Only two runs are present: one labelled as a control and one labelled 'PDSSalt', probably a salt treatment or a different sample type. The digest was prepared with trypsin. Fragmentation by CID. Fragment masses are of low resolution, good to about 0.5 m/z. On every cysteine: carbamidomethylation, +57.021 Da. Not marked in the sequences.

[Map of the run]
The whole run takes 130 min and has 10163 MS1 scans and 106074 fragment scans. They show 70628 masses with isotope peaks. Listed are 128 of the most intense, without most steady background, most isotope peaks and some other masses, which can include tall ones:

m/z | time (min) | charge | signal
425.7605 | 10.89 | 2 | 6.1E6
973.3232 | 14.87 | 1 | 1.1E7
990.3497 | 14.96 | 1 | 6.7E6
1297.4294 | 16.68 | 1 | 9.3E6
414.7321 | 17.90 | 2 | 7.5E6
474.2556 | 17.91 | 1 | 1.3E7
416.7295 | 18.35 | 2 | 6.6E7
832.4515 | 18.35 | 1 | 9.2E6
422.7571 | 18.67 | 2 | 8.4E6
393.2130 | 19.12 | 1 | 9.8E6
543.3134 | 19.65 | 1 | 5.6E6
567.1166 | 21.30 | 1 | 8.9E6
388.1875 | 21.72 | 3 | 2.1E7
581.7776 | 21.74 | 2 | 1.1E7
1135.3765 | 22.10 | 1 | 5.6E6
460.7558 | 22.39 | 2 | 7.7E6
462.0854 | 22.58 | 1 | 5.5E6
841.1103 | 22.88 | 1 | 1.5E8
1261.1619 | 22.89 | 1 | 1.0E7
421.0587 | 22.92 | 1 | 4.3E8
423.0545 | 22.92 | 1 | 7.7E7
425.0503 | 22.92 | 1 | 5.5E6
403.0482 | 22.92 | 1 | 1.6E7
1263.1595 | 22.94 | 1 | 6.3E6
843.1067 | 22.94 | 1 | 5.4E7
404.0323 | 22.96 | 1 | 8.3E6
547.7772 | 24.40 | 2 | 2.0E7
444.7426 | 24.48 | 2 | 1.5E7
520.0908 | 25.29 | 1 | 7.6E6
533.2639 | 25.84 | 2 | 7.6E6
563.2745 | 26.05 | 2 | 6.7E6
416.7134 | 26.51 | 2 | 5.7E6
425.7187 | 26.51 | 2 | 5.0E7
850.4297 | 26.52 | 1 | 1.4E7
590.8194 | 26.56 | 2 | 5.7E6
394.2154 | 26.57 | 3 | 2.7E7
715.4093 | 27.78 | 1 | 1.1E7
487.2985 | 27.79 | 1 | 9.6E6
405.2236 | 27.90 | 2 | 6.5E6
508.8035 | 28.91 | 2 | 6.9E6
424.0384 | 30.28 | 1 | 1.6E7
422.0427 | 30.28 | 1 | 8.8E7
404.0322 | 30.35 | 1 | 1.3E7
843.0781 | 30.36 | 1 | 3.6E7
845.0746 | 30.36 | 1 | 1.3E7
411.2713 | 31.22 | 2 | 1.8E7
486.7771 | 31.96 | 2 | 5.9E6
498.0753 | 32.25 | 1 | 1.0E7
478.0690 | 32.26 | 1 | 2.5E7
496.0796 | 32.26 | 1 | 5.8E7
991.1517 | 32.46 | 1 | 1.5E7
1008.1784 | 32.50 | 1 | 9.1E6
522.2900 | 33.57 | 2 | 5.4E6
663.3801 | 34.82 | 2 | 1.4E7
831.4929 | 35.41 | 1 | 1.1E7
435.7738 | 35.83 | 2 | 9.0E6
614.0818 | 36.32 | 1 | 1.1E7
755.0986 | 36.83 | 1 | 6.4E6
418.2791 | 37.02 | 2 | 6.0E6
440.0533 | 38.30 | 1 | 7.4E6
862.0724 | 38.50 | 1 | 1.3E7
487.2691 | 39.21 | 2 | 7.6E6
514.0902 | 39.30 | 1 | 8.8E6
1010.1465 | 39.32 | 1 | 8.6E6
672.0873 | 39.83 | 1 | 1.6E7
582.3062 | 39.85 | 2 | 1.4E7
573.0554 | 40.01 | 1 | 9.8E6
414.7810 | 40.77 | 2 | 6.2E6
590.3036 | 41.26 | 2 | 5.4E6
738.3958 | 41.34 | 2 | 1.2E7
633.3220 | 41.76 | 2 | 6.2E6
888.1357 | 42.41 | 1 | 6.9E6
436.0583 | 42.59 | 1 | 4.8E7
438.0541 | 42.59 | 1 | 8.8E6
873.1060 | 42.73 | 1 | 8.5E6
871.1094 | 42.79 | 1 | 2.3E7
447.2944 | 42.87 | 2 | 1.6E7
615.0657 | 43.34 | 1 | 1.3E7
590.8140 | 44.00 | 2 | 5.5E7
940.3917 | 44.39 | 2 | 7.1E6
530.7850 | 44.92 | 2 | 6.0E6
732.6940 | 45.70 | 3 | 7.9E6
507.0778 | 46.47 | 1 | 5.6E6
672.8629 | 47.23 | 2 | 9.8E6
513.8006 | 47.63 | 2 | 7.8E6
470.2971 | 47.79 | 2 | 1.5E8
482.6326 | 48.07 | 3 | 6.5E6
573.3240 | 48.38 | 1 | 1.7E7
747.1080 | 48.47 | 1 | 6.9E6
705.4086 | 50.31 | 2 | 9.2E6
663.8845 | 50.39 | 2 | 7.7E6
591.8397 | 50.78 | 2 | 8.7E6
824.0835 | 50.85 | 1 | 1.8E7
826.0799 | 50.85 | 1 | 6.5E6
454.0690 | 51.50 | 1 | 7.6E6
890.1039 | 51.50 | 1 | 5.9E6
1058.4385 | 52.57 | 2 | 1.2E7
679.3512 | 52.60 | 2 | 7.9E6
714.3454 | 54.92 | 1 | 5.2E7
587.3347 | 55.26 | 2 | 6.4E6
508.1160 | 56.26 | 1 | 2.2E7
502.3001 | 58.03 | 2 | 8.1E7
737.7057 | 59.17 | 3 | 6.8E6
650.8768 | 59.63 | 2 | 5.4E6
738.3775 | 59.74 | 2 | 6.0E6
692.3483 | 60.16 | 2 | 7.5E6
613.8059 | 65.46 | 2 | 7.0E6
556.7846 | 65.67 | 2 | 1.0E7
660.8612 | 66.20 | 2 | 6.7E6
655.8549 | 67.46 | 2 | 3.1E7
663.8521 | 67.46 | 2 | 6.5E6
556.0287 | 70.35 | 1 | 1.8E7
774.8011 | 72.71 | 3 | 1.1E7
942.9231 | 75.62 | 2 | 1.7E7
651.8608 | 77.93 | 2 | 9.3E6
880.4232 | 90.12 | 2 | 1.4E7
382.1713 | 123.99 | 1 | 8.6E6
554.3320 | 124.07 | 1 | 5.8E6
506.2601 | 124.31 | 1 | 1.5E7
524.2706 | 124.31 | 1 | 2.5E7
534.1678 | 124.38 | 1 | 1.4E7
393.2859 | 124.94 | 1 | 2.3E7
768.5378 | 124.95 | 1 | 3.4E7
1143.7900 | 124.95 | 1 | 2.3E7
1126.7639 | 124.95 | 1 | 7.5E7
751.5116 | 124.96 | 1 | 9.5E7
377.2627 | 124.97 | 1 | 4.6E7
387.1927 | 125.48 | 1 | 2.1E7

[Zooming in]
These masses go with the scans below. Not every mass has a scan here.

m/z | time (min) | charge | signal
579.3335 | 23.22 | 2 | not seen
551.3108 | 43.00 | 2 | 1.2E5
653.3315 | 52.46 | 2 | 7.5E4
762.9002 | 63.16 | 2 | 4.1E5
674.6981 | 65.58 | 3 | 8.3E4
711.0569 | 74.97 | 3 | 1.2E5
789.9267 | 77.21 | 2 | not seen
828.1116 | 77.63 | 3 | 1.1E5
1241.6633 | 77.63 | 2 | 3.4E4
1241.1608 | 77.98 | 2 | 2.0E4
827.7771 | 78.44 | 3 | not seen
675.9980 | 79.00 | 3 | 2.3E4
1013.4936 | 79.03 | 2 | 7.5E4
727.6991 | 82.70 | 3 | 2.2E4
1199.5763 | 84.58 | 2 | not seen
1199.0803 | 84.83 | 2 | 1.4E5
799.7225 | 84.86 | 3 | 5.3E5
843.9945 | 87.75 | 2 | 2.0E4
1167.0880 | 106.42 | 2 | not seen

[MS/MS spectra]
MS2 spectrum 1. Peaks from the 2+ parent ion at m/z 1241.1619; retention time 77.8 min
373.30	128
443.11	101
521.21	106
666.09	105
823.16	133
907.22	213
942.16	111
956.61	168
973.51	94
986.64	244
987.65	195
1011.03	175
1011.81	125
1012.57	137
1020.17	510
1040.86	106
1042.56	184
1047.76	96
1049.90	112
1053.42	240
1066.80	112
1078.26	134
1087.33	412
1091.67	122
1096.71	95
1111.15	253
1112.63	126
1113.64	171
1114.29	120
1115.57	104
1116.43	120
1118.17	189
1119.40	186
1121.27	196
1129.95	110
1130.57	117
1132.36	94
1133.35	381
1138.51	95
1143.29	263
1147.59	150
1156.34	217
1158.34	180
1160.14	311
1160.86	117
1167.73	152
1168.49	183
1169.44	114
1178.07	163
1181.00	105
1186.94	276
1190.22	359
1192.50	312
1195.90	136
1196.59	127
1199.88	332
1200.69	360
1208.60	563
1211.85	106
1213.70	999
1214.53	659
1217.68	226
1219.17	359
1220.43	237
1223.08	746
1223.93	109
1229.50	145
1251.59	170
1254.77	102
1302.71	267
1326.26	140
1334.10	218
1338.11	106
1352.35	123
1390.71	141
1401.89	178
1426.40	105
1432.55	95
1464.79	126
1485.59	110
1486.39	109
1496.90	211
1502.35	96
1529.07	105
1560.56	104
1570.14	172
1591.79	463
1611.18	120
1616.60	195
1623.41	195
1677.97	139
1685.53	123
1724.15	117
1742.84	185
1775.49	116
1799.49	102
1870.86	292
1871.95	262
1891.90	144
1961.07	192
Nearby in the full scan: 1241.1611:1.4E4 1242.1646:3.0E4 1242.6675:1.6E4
Peptide matches:
1. LTVEPAAGGEQTVIEADVVLVSAGR 40%
2. anything else 60%
Annotation:
b4	443.11
y10	986.64
y10 iso1	987.65
y21++	1020.17
b11	1053.42
y11	1115.57
y17	1742.84
y19	1870.86
y19 iso1	1871.95

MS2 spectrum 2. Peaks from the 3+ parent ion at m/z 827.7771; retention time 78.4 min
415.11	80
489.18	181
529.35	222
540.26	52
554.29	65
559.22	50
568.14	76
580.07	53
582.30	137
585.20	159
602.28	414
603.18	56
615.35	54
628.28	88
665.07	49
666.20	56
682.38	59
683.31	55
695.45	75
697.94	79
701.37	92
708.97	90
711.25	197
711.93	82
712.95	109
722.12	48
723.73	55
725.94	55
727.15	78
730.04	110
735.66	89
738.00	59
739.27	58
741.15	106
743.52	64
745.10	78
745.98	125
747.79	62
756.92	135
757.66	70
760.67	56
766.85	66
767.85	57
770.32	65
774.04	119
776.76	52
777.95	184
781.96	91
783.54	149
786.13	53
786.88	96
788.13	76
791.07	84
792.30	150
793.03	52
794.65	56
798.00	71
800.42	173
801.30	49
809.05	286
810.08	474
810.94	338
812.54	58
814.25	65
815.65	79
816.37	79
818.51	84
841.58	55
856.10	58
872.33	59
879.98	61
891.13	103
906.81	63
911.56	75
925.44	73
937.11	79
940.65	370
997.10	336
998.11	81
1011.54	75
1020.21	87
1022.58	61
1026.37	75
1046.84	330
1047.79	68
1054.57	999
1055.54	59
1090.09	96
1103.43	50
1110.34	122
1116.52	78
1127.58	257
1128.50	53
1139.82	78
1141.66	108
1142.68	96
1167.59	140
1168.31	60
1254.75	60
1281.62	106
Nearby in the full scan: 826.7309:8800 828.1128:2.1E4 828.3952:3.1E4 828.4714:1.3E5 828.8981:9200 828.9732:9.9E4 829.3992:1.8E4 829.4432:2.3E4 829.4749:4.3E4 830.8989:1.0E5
Peptide matches:
1. LTVEPAAGGEQTVIEADVVLVSAGR 90%
Annotation:
y5	489.18
b5	540.26
y6-NH3	585.20
y6	602.28
y6 iso1	603.18
b7	682.38
y7	701.37
y8	800.42
y8 iso1	801.30
b18++	891.13
b10	925.44
b19++	940.65
b20++	997.10
y21++	1020.21
b21++	1046.84
b22++	1090.09

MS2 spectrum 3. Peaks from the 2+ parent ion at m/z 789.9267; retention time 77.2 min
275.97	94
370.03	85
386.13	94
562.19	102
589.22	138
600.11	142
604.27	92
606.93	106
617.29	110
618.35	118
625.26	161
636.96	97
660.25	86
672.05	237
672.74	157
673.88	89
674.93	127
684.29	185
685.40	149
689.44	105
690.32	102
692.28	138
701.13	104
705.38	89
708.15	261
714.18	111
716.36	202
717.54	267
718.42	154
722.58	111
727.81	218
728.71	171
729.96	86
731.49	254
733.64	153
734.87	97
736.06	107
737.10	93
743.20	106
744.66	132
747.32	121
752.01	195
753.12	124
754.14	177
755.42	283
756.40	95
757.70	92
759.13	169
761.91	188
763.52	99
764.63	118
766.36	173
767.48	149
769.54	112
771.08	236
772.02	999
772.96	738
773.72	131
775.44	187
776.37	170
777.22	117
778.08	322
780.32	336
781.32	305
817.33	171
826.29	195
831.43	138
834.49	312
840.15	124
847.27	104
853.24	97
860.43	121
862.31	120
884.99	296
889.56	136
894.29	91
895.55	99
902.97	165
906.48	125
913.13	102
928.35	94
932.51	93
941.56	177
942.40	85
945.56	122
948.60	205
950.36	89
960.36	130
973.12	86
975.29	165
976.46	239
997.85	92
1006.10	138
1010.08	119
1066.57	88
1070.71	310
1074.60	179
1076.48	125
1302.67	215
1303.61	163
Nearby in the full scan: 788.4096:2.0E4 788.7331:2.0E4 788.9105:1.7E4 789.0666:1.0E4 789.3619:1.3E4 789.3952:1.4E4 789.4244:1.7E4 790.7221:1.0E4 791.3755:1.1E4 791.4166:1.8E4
Peptide matches:
1. FKDLVDEIAESLAK isolated at M+1 99%
Annotation:
y6	618.35
y7	731.49
p-H2O++	780.32
y8	860.43
y10	1074.60
y12	1302.67
y12 iso1	1303.61

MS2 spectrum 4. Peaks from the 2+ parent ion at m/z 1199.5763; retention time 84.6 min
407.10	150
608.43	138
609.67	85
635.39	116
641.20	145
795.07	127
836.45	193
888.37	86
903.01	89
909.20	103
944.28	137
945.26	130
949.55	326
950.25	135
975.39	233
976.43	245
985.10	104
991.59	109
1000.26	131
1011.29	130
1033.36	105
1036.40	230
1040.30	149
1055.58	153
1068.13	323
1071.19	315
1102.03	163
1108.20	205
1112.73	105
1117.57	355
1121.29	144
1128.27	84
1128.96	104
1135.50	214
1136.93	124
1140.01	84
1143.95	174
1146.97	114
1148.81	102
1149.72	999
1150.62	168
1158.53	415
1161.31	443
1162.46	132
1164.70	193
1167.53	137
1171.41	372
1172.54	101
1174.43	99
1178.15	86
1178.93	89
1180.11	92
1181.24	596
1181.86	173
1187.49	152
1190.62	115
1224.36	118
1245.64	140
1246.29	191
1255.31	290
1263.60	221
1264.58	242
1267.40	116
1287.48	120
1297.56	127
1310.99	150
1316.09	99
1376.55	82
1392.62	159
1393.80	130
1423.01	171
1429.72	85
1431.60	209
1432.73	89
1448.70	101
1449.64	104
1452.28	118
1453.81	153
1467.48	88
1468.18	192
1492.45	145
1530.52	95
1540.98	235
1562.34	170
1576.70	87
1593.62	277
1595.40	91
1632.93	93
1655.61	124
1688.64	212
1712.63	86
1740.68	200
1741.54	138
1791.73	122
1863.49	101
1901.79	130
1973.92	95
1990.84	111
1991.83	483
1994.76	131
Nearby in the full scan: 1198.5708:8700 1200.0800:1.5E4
Peptide matches:
1. GCAQQLFTVEQ[Deamidated]WLATDAAPYK 99%
Annotation:
y3	407.10
b6-NH3	641.20
y8	836.45
b8-H2O	888.37
y9	949.55
y17++	991.59
y18++	1055.58
b10-NH3 or y10-H2O	1117.57
y10	1135.50
y20++	1171.41
p-H2O++	1190.62
b11-H2O	1245.64
b11	1263.60
y11	1264.58
y12-NH3	1376.55
b12-H2O	1431.60
b12-H2O iso1	1432.73
b12	1449.64
y14-NH3	1576.70
y14	1593.62
y15	1740.68
y15 iso1	1741.54
b18-H2O	1973.92
b18	1991.83

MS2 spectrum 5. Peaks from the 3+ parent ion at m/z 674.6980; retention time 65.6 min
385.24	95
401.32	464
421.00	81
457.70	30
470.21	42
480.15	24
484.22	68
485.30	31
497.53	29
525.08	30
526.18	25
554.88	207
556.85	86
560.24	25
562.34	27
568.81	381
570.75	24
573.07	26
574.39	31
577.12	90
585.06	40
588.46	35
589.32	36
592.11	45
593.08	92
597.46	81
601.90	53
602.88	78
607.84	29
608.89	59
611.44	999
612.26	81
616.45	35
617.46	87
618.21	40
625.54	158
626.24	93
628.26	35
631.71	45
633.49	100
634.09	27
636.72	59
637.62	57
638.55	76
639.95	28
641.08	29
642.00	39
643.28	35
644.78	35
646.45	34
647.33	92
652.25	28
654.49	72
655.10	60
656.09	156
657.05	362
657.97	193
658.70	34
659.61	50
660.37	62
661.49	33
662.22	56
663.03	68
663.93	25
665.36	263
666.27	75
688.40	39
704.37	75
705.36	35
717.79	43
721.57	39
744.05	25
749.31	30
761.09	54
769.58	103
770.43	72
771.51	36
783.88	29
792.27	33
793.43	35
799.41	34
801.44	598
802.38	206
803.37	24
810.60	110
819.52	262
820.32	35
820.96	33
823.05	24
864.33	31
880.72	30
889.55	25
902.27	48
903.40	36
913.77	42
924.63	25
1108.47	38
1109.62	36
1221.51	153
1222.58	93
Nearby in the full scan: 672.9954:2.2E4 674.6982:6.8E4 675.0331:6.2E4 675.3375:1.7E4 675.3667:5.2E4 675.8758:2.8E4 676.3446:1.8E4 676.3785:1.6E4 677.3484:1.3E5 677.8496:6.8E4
Peptide matches:
1. GAHPYVPASLDLPGYVPLR 99%
Annotation:
y3	385.24
y7++	401.32
y4	484.22
b11++	554.88
b12++	611.44
y5	647.33
b8	793.43
y7	801.44
y7 iso1	802.38
b16-H2O++	810.60
b16++	819.52
b11	1108.47
b12	1221.51
b12 iso1	1222.58

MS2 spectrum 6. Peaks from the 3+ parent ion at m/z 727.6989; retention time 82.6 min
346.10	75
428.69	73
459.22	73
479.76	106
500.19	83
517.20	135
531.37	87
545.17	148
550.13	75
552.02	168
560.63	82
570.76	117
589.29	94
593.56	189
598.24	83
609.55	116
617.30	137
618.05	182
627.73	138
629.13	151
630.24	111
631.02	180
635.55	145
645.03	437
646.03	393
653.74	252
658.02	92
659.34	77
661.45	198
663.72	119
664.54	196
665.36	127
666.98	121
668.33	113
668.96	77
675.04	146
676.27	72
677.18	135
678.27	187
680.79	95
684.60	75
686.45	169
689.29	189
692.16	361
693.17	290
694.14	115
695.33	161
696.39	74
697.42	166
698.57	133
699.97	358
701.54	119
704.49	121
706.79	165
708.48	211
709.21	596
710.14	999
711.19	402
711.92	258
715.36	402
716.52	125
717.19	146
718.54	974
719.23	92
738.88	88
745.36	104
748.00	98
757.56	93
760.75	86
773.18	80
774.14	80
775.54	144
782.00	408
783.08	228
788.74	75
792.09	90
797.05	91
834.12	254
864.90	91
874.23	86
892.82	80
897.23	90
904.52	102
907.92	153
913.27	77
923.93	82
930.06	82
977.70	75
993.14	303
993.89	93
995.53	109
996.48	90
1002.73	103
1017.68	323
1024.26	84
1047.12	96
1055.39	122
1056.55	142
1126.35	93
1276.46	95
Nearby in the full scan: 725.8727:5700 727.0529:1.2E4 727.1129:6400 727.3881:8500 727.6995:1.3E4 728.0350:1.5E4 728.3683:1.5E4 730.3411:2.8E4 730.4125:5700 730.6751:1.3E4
Peptide matches:
1. PVGNFFAFDMPLLYVHGEK 35%
2. anything else 65%
Annotation:
b12++	668.96
b7-H2O or y6-NH3	715.36
y14++	834.12
y17++	993.14
b9	995.53

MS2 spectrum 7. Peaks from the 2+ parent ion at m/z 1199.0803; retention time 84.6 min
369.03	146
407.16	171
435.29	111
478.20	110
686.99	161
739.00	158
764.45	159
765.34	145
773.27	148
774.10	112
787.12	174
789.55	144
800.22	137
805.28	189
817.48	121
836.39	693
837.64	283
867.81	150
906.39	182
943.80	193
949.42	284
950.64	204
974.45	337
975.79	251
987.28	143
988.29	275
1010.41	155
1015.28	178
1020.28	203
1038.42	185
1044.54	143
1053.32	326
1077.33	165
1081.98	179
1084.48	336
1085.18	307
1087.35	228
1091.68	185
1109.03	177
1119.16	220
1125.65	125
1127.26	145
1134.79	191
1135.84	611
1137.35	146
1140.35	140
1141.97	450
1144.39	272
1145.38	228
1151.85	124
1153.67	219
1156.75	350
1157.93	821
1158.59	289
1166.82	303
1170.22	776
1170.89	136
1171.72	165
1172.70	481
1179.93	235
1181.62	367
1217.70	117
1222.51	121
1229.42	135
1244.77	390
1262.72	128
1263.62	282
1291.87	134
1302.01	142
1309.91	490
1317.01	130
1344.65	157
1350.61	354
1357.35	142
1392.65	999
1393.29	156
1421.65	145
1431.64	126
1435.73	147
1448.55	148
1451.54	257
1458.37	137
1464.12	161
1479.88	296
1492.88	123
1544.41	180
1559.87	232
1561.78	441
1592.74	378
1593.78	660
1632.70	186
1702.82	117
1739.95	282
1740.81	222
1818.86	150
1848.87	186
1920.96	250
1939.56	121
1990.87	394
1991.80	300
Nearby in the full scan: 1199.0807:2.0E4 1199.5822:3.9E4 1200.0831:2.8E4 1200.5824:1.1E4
Relative to scan 4, the neutral mass is about 0.99 Da lighter. Shared peaks include that scan's y3, y8 and y9.
Peptide matches:
1. GCAQQLFTVEQWLATDAAPYK 99%
Annotation:
y3	407.16
y4	478.20
y7	765.34
b7	805.28
y8	836.39
b8	906.39
y9	949.42
y11	1263.62
y12	1392.65
b12-NH3	1431.64
b12	1448.55
b13	1561.78
y14	1592.74
b14	1632.70
y15	1739.95
y15 iso1	1740.81
b16	1848.87
b18	1990.87
b18 iso1	1991.80

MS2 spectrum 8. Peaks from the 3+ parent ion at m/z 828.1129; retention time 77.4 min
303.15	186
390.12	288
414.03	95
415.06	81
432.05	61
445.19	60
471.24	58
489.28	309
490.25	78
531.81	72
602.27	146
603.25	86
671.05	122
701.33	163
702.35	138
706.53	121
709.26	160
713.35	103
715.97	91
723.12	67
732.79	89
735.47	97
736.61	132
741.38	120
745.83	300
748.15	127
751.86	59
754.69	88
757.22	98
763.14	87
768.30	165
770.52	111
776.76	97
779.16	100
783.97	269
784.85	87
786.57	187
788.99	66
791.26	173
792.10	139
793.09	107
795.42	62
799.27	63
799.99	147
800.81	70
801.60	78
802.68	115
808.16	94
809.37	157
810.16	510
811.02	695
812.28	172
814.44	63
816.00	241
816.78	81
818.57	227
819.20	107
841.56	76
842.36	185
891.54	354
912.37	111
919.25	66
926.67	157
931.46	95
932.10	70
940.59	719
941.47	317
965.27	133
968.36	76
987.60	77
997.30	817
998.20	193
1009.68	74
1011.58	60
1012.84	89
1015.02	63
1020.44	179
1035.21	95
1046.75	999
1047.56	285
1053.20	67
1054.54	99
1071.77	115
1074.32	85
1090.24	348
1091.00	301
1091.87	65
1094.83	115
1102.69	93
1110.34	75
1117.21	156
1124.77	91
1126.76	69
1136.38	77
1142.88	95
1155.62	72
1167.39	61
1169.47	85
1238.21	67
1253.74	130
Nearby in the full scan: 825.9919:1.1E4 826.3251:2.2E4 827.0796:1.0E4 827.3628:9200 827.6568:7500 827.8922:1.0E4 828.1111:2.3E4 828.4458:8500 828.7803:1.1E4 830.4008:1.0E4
Peptide matches:
1. LTVEPAAGGEQTVIEADVVLVSAGR isolated at M+1 90%
Annotation:
y3	303.15
y4	390.12
y5-H2O	471.24
y5	489.28
y5 iso1	490.25
y6	602.27
y7	701.33
y15++	779.16
b16++	783.97
b17++	841.56
b19++	940.59
b20++	997.30
b21++	1046.75
b22++	1090.24
b13	1253.74

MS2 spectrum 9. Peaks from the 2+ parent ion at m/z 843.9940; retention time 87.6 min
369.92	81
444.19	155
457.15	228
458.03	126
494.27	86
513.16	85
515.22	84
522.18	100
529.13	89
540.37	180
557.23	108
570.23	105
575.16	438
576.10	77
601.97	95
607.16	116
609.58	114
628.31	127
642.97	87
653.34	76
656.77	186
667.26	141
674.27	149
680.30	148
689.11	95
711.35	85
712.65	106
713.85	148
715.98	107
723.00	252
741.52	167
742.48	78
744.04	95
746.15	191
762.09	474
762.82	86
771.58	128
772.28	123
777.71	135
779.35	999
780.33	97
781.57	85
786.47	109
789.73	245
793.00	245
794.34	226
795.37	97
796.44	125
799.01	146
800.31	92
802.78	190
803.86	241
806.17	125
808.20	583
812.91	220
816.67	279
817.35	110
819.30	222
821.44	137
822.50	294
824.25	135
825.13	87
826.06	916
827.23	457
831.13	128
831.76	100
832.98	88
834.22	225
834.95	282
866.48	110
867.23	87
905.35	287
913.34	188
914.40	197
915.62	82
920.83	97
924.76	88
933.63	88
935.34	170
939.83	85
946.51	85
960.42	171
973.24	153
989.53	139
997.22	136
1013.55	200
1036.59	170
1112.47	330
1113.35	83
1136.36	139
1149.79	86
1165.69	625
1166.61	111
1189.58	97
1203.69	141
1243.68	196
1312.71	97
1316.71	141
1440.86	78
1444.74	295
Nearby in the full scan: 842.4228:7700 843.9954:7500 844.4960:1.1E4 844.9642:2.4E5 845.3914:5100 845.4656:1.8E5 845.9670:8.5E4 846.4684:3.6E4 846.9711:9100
Peptide matches:
1. FVGAFPEVVLALPSLK 99%
Annotation:
y4	444.19
a5	494.27
b5	522.18
y5-NH3	540.37
y5	557.23
y6	628.31
y7	741.52
y7 iso1	742.48
p-H2O++	834.95
b9	946.51
b11-H2O	1112.47
b11-H2O iso1	1113.35
y11	1165.69
y11 iso1	1166.61
b12	1243.68
y12	1312.71
y14	1440.86

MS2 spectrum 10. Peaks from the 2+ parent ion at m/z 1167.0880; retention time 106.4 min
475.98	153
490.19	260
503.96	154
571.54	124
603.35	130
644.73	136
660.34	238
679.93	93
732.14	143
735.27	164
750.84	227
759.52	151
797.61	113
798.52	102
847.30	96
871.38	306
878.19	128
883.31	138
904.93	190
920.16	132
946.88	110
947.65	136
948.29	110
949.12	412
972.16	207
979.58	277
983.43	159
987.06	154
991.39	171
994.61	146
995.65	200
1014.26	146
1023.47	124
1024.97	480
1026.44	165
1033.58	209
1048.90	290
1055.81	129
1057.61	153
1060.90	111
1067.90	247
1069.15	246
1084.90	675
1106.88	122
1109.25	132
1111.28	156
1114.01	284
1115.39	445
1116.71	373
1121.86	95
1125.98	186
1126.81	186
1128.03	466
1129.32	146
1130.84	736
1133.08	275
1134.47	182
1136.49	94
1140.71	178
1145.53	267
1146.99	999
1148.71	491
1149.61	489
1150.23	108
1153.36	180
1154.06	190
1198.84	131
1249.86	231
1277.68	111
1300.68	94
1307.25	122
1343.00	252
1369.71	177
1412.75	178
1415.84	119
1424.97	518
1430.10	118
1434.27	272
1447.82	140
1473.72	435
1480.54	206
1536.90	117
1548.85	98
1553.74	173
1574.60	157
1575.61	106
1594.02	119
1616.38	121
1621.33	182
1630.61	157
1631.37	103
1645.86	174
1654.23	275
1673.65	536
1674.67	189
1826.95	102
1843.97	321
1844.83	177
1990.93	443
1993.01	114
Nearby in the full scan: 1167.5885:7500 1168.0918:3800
Peptide matches:
1. GVDLDALLDMSSEDLVGLFPAR 90%
Annotation:
y4	490.19
b6	571.54
y5	603.35
y6	660.34
y7	759.52
b8	797.61
y10	1116.71
y14	1536.90
b15	1574.60
b15 iso1	1575.61
b16	1673.65
b16 iso1	1674.67
b18	1843.97
b18 iso1	1844.83
b19	1990.93

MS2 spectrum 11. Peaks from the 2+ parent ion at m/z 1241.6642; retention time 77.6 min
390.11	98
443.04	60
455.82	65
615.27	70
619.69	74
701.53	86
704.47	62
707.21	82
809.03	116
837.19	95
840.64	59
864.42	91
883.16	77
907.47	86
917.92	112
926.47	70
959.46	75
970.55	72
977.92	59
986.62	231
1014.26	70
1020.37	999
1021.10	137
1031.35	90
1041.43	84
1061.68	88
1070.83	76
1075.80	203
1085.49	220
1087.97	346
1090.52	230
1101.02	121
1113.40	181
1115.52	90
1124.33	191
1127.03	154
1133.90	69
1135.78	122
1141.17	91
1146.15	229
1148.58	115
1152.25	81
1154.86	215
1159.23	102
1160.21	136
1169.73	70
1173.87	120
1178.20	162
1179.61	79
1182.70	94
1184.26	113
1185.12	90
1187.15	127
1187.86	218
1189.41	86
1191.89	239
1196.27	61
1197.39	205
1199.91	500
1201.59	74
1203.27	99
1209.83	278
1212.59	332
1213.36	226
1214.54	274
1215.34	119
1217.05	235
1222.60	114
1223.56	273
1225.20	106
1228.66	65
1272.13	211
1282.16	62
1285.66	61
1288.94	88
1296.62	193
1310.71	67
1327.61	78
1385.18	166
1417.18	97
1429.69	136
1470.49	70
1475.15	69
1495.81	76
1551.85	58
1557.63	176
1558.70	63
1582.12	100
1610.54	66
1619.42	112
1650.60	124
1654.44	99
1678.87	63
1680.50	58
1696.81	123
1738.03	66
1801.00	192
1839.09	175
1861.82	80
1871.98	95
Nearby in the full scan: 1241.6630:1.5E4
Peptide matches:
1. LTVEPAAGGEQTVIEADVVLVSAGR isolated at M+1 85%
2. anything else 15%
Annotation:
y4	390.11
y7	701.53
b10-H2O	907.47
y10	986.62
y21++	1020.37
y11	1115.52
y12	1228.66
y13-NH3	1310.71
y13	1327.61
b15	1495.81
b19-H2O	1861.82

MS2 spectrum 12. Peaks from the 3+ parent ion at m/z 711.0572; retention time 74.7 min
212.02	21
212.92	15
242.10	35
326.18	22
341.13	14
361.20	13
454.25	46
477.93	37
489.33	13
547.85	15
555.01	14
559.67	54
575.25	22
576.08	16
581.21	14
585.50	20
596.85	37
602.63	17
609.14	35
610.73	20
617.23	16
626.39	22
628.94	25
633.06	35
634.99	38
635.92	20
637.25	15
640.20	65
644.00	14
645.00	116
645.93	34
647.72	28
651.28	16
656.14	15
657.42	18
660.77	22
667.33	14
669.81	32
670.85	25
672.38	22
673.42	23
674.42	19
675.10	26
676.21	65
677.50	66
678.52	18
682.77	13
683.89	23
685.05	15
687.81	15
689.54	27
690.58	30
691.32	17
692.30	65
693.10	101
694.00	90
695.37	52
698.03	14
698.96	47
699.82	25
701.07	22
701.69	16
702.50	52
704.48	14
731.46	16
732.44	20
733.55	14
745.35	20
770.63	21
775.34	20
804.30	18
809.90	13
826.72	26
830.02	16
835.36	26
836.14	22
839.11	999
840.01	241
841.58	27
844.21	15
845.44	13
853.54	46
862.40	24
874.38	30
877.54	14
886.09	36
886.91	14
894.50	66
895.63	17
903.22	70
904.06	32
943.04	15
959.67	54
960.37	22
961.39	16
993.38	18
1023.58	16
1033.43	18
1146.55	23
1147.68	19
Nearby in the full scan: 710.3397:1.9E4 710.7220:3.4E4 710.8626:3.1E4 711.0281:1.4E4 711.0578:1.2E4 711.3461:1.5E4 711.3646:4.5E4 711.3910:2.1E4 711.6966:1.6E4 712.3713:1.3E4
Peptide matches:
1. VLLQPDSIPALEDALATAHR isolated at M+1 35%
2. anything else 65%
Annotation:
b3	326.18
b4	454.25
y12++	633.06
y13++	689.54
y16++	839.11
y18++	959.67

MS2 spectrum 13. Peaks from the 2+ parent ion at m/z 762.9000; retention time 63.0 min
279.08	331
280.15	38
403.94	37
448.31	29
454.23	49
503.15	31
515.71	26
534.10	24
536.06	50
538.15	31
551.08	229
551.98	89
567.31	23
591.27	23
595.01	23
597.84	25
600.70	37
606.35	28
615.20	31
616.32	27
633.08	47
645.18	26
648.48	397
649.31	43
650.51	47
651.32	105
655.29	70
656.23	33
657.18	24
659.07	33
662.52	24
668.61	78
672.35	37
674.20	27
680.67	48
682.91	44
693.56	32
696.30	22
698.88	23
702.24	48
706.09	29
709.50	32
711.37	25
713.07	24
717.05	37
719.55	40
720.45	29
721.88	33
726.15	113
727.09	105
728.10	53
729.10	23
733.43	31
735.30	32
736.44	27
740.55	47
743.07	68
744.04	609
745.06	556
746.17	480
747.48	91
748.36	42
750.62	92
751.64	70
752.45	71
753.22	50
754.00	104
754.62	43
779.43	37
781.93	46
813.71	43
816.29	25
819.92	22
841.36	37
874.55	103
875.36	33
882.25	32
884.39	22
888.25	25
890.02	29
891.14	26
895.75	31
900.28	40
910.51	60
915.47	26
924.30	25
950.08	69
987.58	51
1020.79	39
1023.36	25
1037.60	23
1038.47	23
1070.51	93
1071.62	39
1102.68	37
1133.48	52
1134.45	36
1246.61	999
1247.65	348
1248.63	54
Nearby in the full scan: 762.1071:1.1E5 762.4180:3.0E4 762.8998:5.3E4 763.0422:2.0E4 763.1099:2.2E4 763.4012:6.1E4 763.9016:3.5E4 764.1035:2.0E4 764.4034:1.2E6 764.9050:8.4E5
Peptide matches:
1. STYADIKPGSIIPY 99%
Annotation:
y2	279.08
b5	538.15
b6	651.32
p-H2O++	754.00
b7	779.43
y8	874.55
y8 iso1	875.36
b9-H2O	915.47
y9	987.58
b11	1133.48
b11 iso1	1134.45
b12	1246.61
b12 iso1	1247.65

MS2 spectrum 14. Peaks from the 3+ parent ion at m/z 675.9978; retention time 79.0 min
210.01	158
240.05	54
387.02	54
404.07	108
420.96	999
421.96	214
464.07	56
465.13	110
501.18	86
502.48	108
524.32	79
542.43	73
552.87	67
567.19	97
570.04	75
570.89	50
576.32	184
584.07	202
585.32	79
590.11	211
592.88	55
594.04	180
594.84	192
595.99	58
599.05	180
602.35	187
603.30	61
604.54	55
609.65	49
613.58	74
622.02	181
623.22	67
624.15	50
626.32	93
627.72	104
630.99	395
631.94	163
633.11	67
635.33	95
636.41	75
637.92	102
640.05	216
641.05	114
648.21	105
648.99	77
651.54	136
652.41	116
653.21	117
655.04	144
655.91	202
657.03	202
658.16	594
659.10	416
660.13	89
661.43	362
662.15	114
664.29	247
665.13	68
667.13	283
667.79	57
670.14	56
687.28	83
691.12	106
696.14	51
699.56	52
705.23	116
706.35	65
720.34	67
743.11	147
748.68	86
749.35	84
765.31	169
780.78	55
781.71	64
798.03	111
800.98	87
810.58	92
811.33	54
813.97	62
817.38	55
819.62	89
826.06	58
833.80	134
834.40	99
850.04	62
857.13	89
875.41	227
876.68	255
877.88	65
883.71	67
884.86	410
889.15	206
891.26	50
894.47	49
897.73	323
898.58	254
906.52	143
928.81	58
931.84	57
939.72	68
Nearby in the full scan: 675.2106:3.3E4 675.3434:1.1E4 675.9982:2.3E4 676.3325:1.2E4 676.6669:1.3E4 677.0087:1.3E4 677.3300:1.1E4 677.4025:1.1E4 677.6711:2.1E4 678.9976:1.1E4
Peptide matches:
1. EEPWYGIEQEYTLLQK 99%
Annotation:
y4	501.18
y9++	576.32
y5	602.35
y5 iso1	603.30
b10++	630.99
y11++	661.43
b5-H2O	687.28
b5	705.23
b5 iso1	706.35
y12++	743.11
y6	765.31
b7	875.41
b14++	876.68
y14++	884.86
y7	894.47

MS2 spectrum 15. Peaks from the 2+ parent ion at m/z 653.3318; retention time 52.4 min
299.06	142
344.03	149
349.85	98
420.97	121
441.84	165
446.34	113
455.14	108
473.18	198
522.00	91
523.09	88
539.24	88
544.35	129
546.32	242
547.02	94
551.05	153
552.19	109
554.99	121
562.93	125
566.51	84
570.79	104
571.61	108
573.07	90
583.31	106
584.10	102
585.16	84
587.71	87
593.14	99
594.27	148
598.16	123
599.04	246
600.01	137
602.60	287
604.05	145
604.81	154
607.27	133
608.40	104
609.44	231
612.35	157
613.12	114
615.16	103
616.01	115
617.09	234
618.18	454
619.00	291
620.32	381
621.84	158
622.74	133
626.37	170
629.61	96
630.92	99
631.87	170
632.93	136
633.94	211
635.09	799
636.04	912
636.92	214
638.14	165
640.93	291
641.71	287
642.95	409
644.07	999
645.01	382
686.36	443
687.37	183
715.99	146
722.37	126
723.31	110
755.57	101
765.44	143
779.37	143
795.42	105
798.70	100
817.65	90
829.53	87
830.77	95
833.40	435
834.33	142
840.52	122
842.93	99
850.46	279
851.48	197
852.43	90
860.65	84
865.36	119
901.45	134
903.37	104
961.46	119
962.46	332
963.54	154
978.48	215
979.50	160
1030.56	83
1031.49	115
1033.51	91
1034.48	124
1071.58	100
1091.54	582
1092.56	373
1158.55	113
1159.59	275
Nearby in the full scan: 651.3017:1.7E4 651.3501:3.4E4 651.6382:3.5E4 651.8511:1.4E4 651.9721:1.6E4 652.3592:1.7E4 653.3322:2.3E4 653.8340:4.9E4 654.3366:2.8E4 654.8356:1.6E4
Peptide matches:
1. TLEEFPLEAEK 99%
Annotation:
b4-H2O	455.14
b4	473.18
b5	620.32
p-H2O++	644.07
y6	686.36
y6 iso1	687.37
y7	833.40
y7 iso1	834.33
y8	962.46
y8 iso1	963.54
b9	1030.56
y9	1091.54
y9 iso1	1092.56
b10	1159.59

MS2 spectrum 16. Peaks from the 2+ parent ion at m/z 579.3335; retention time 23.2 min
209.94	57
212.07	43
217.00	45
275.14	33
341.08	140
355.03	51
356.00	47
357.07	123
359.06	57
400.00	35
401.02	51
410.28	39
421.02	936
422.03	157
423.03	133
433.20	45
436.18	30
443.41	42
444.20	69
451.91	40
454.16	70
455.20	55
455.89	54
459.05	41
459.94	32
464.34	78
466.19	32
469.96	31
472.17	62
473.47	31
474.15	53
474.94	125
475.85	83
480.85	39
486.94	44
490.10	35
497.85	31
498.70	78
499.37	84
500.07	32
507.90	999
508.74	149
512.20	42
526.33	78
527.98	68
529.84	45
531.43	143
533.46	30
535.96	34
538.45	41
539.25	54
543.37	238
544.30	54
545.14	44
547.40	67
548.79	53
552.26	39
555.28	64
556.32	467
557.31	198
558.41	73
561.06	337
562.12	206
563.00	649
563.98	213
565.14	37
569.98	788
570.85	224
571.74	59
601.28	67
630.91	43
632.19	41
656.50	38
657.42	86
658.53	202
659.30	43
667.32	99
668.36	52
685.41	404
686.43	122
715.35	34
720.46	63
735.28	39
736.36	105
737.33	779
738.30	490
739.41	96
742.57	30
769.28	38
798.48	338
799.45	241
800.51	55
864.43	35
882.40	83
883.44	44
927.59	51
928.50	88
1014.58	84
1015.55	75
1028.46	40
Peptide matches:
1. AASEIEPALKK isolated at M+1 99%
Annotation:
b3-H2O	212.07
y2	275.14
b4-H2O	341.08
b4	359.06
b5-H2O	454.16
b5	472.17
y9++	507.90
y10++	543.37
y5	556.32
y5 iso1	557.31
p-H2O++	569.98
b6	601.28
y6-H2O	667.32
y6	685.41
y6 iso1	686.43
b8	769.28
y7	798.48
b9-H2O	864.43
b9	882.40
b9 iso1	883.44
y8	927.59
y9	1014.58

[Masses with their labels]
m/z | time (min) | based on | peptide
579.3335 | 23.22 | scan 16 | AASEIEPALKK isolated at M+1
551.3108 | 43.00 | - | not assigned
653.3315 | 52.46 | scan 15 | TLEEFPLEAEK
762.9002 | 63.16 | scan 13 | STYADIKPGSIIPY
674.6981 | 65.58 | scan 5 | GAHPYVPASLDLPGYVPLR
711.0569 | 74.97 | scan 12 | VLLQPDSIPALEDALATAHR isolated at M+1 (only a guess)
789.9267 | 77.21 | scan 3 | FKDLVDEIAESLAK isolated at M+1
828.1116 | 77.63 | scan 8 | LTVEPAAGGEQTVIEADVVLVSAGR isolated at M+1
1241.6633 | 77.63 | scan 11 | LTVEPAAGGEQTVIEADVVLVSAGR isolated at M+1
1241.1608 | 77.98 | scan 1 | LTVEPAAGGEQTVIEADVVLVSAGR (only a guess)
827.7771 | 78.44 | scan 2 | LTVEPAAGGEQTVIEADVVLVSAGR
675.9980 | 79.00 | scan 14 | EEPWYGIEQEYTLLQK
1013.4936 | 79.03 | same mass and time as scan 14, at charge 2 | EEPWYGIEQEYTLLQK
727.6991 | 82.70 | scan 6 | PVGNFFAFDMPLLYVHGEK (only a guess)
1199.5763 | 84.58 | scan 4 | GCAQQLFTVEQ[Deamidated]WLATDAAPYK
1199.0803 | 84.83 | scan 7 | GCAQQLFTVEQWLATDAAPYK
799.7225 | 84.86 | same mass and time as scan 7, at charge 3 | GCAQQLFTVEQWLATDAAPYK
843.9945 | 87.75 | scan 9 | FVGAFPEVVLALPSLK
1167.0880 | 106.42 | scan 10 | GVDLDALLDMSSEDLVGLFPAR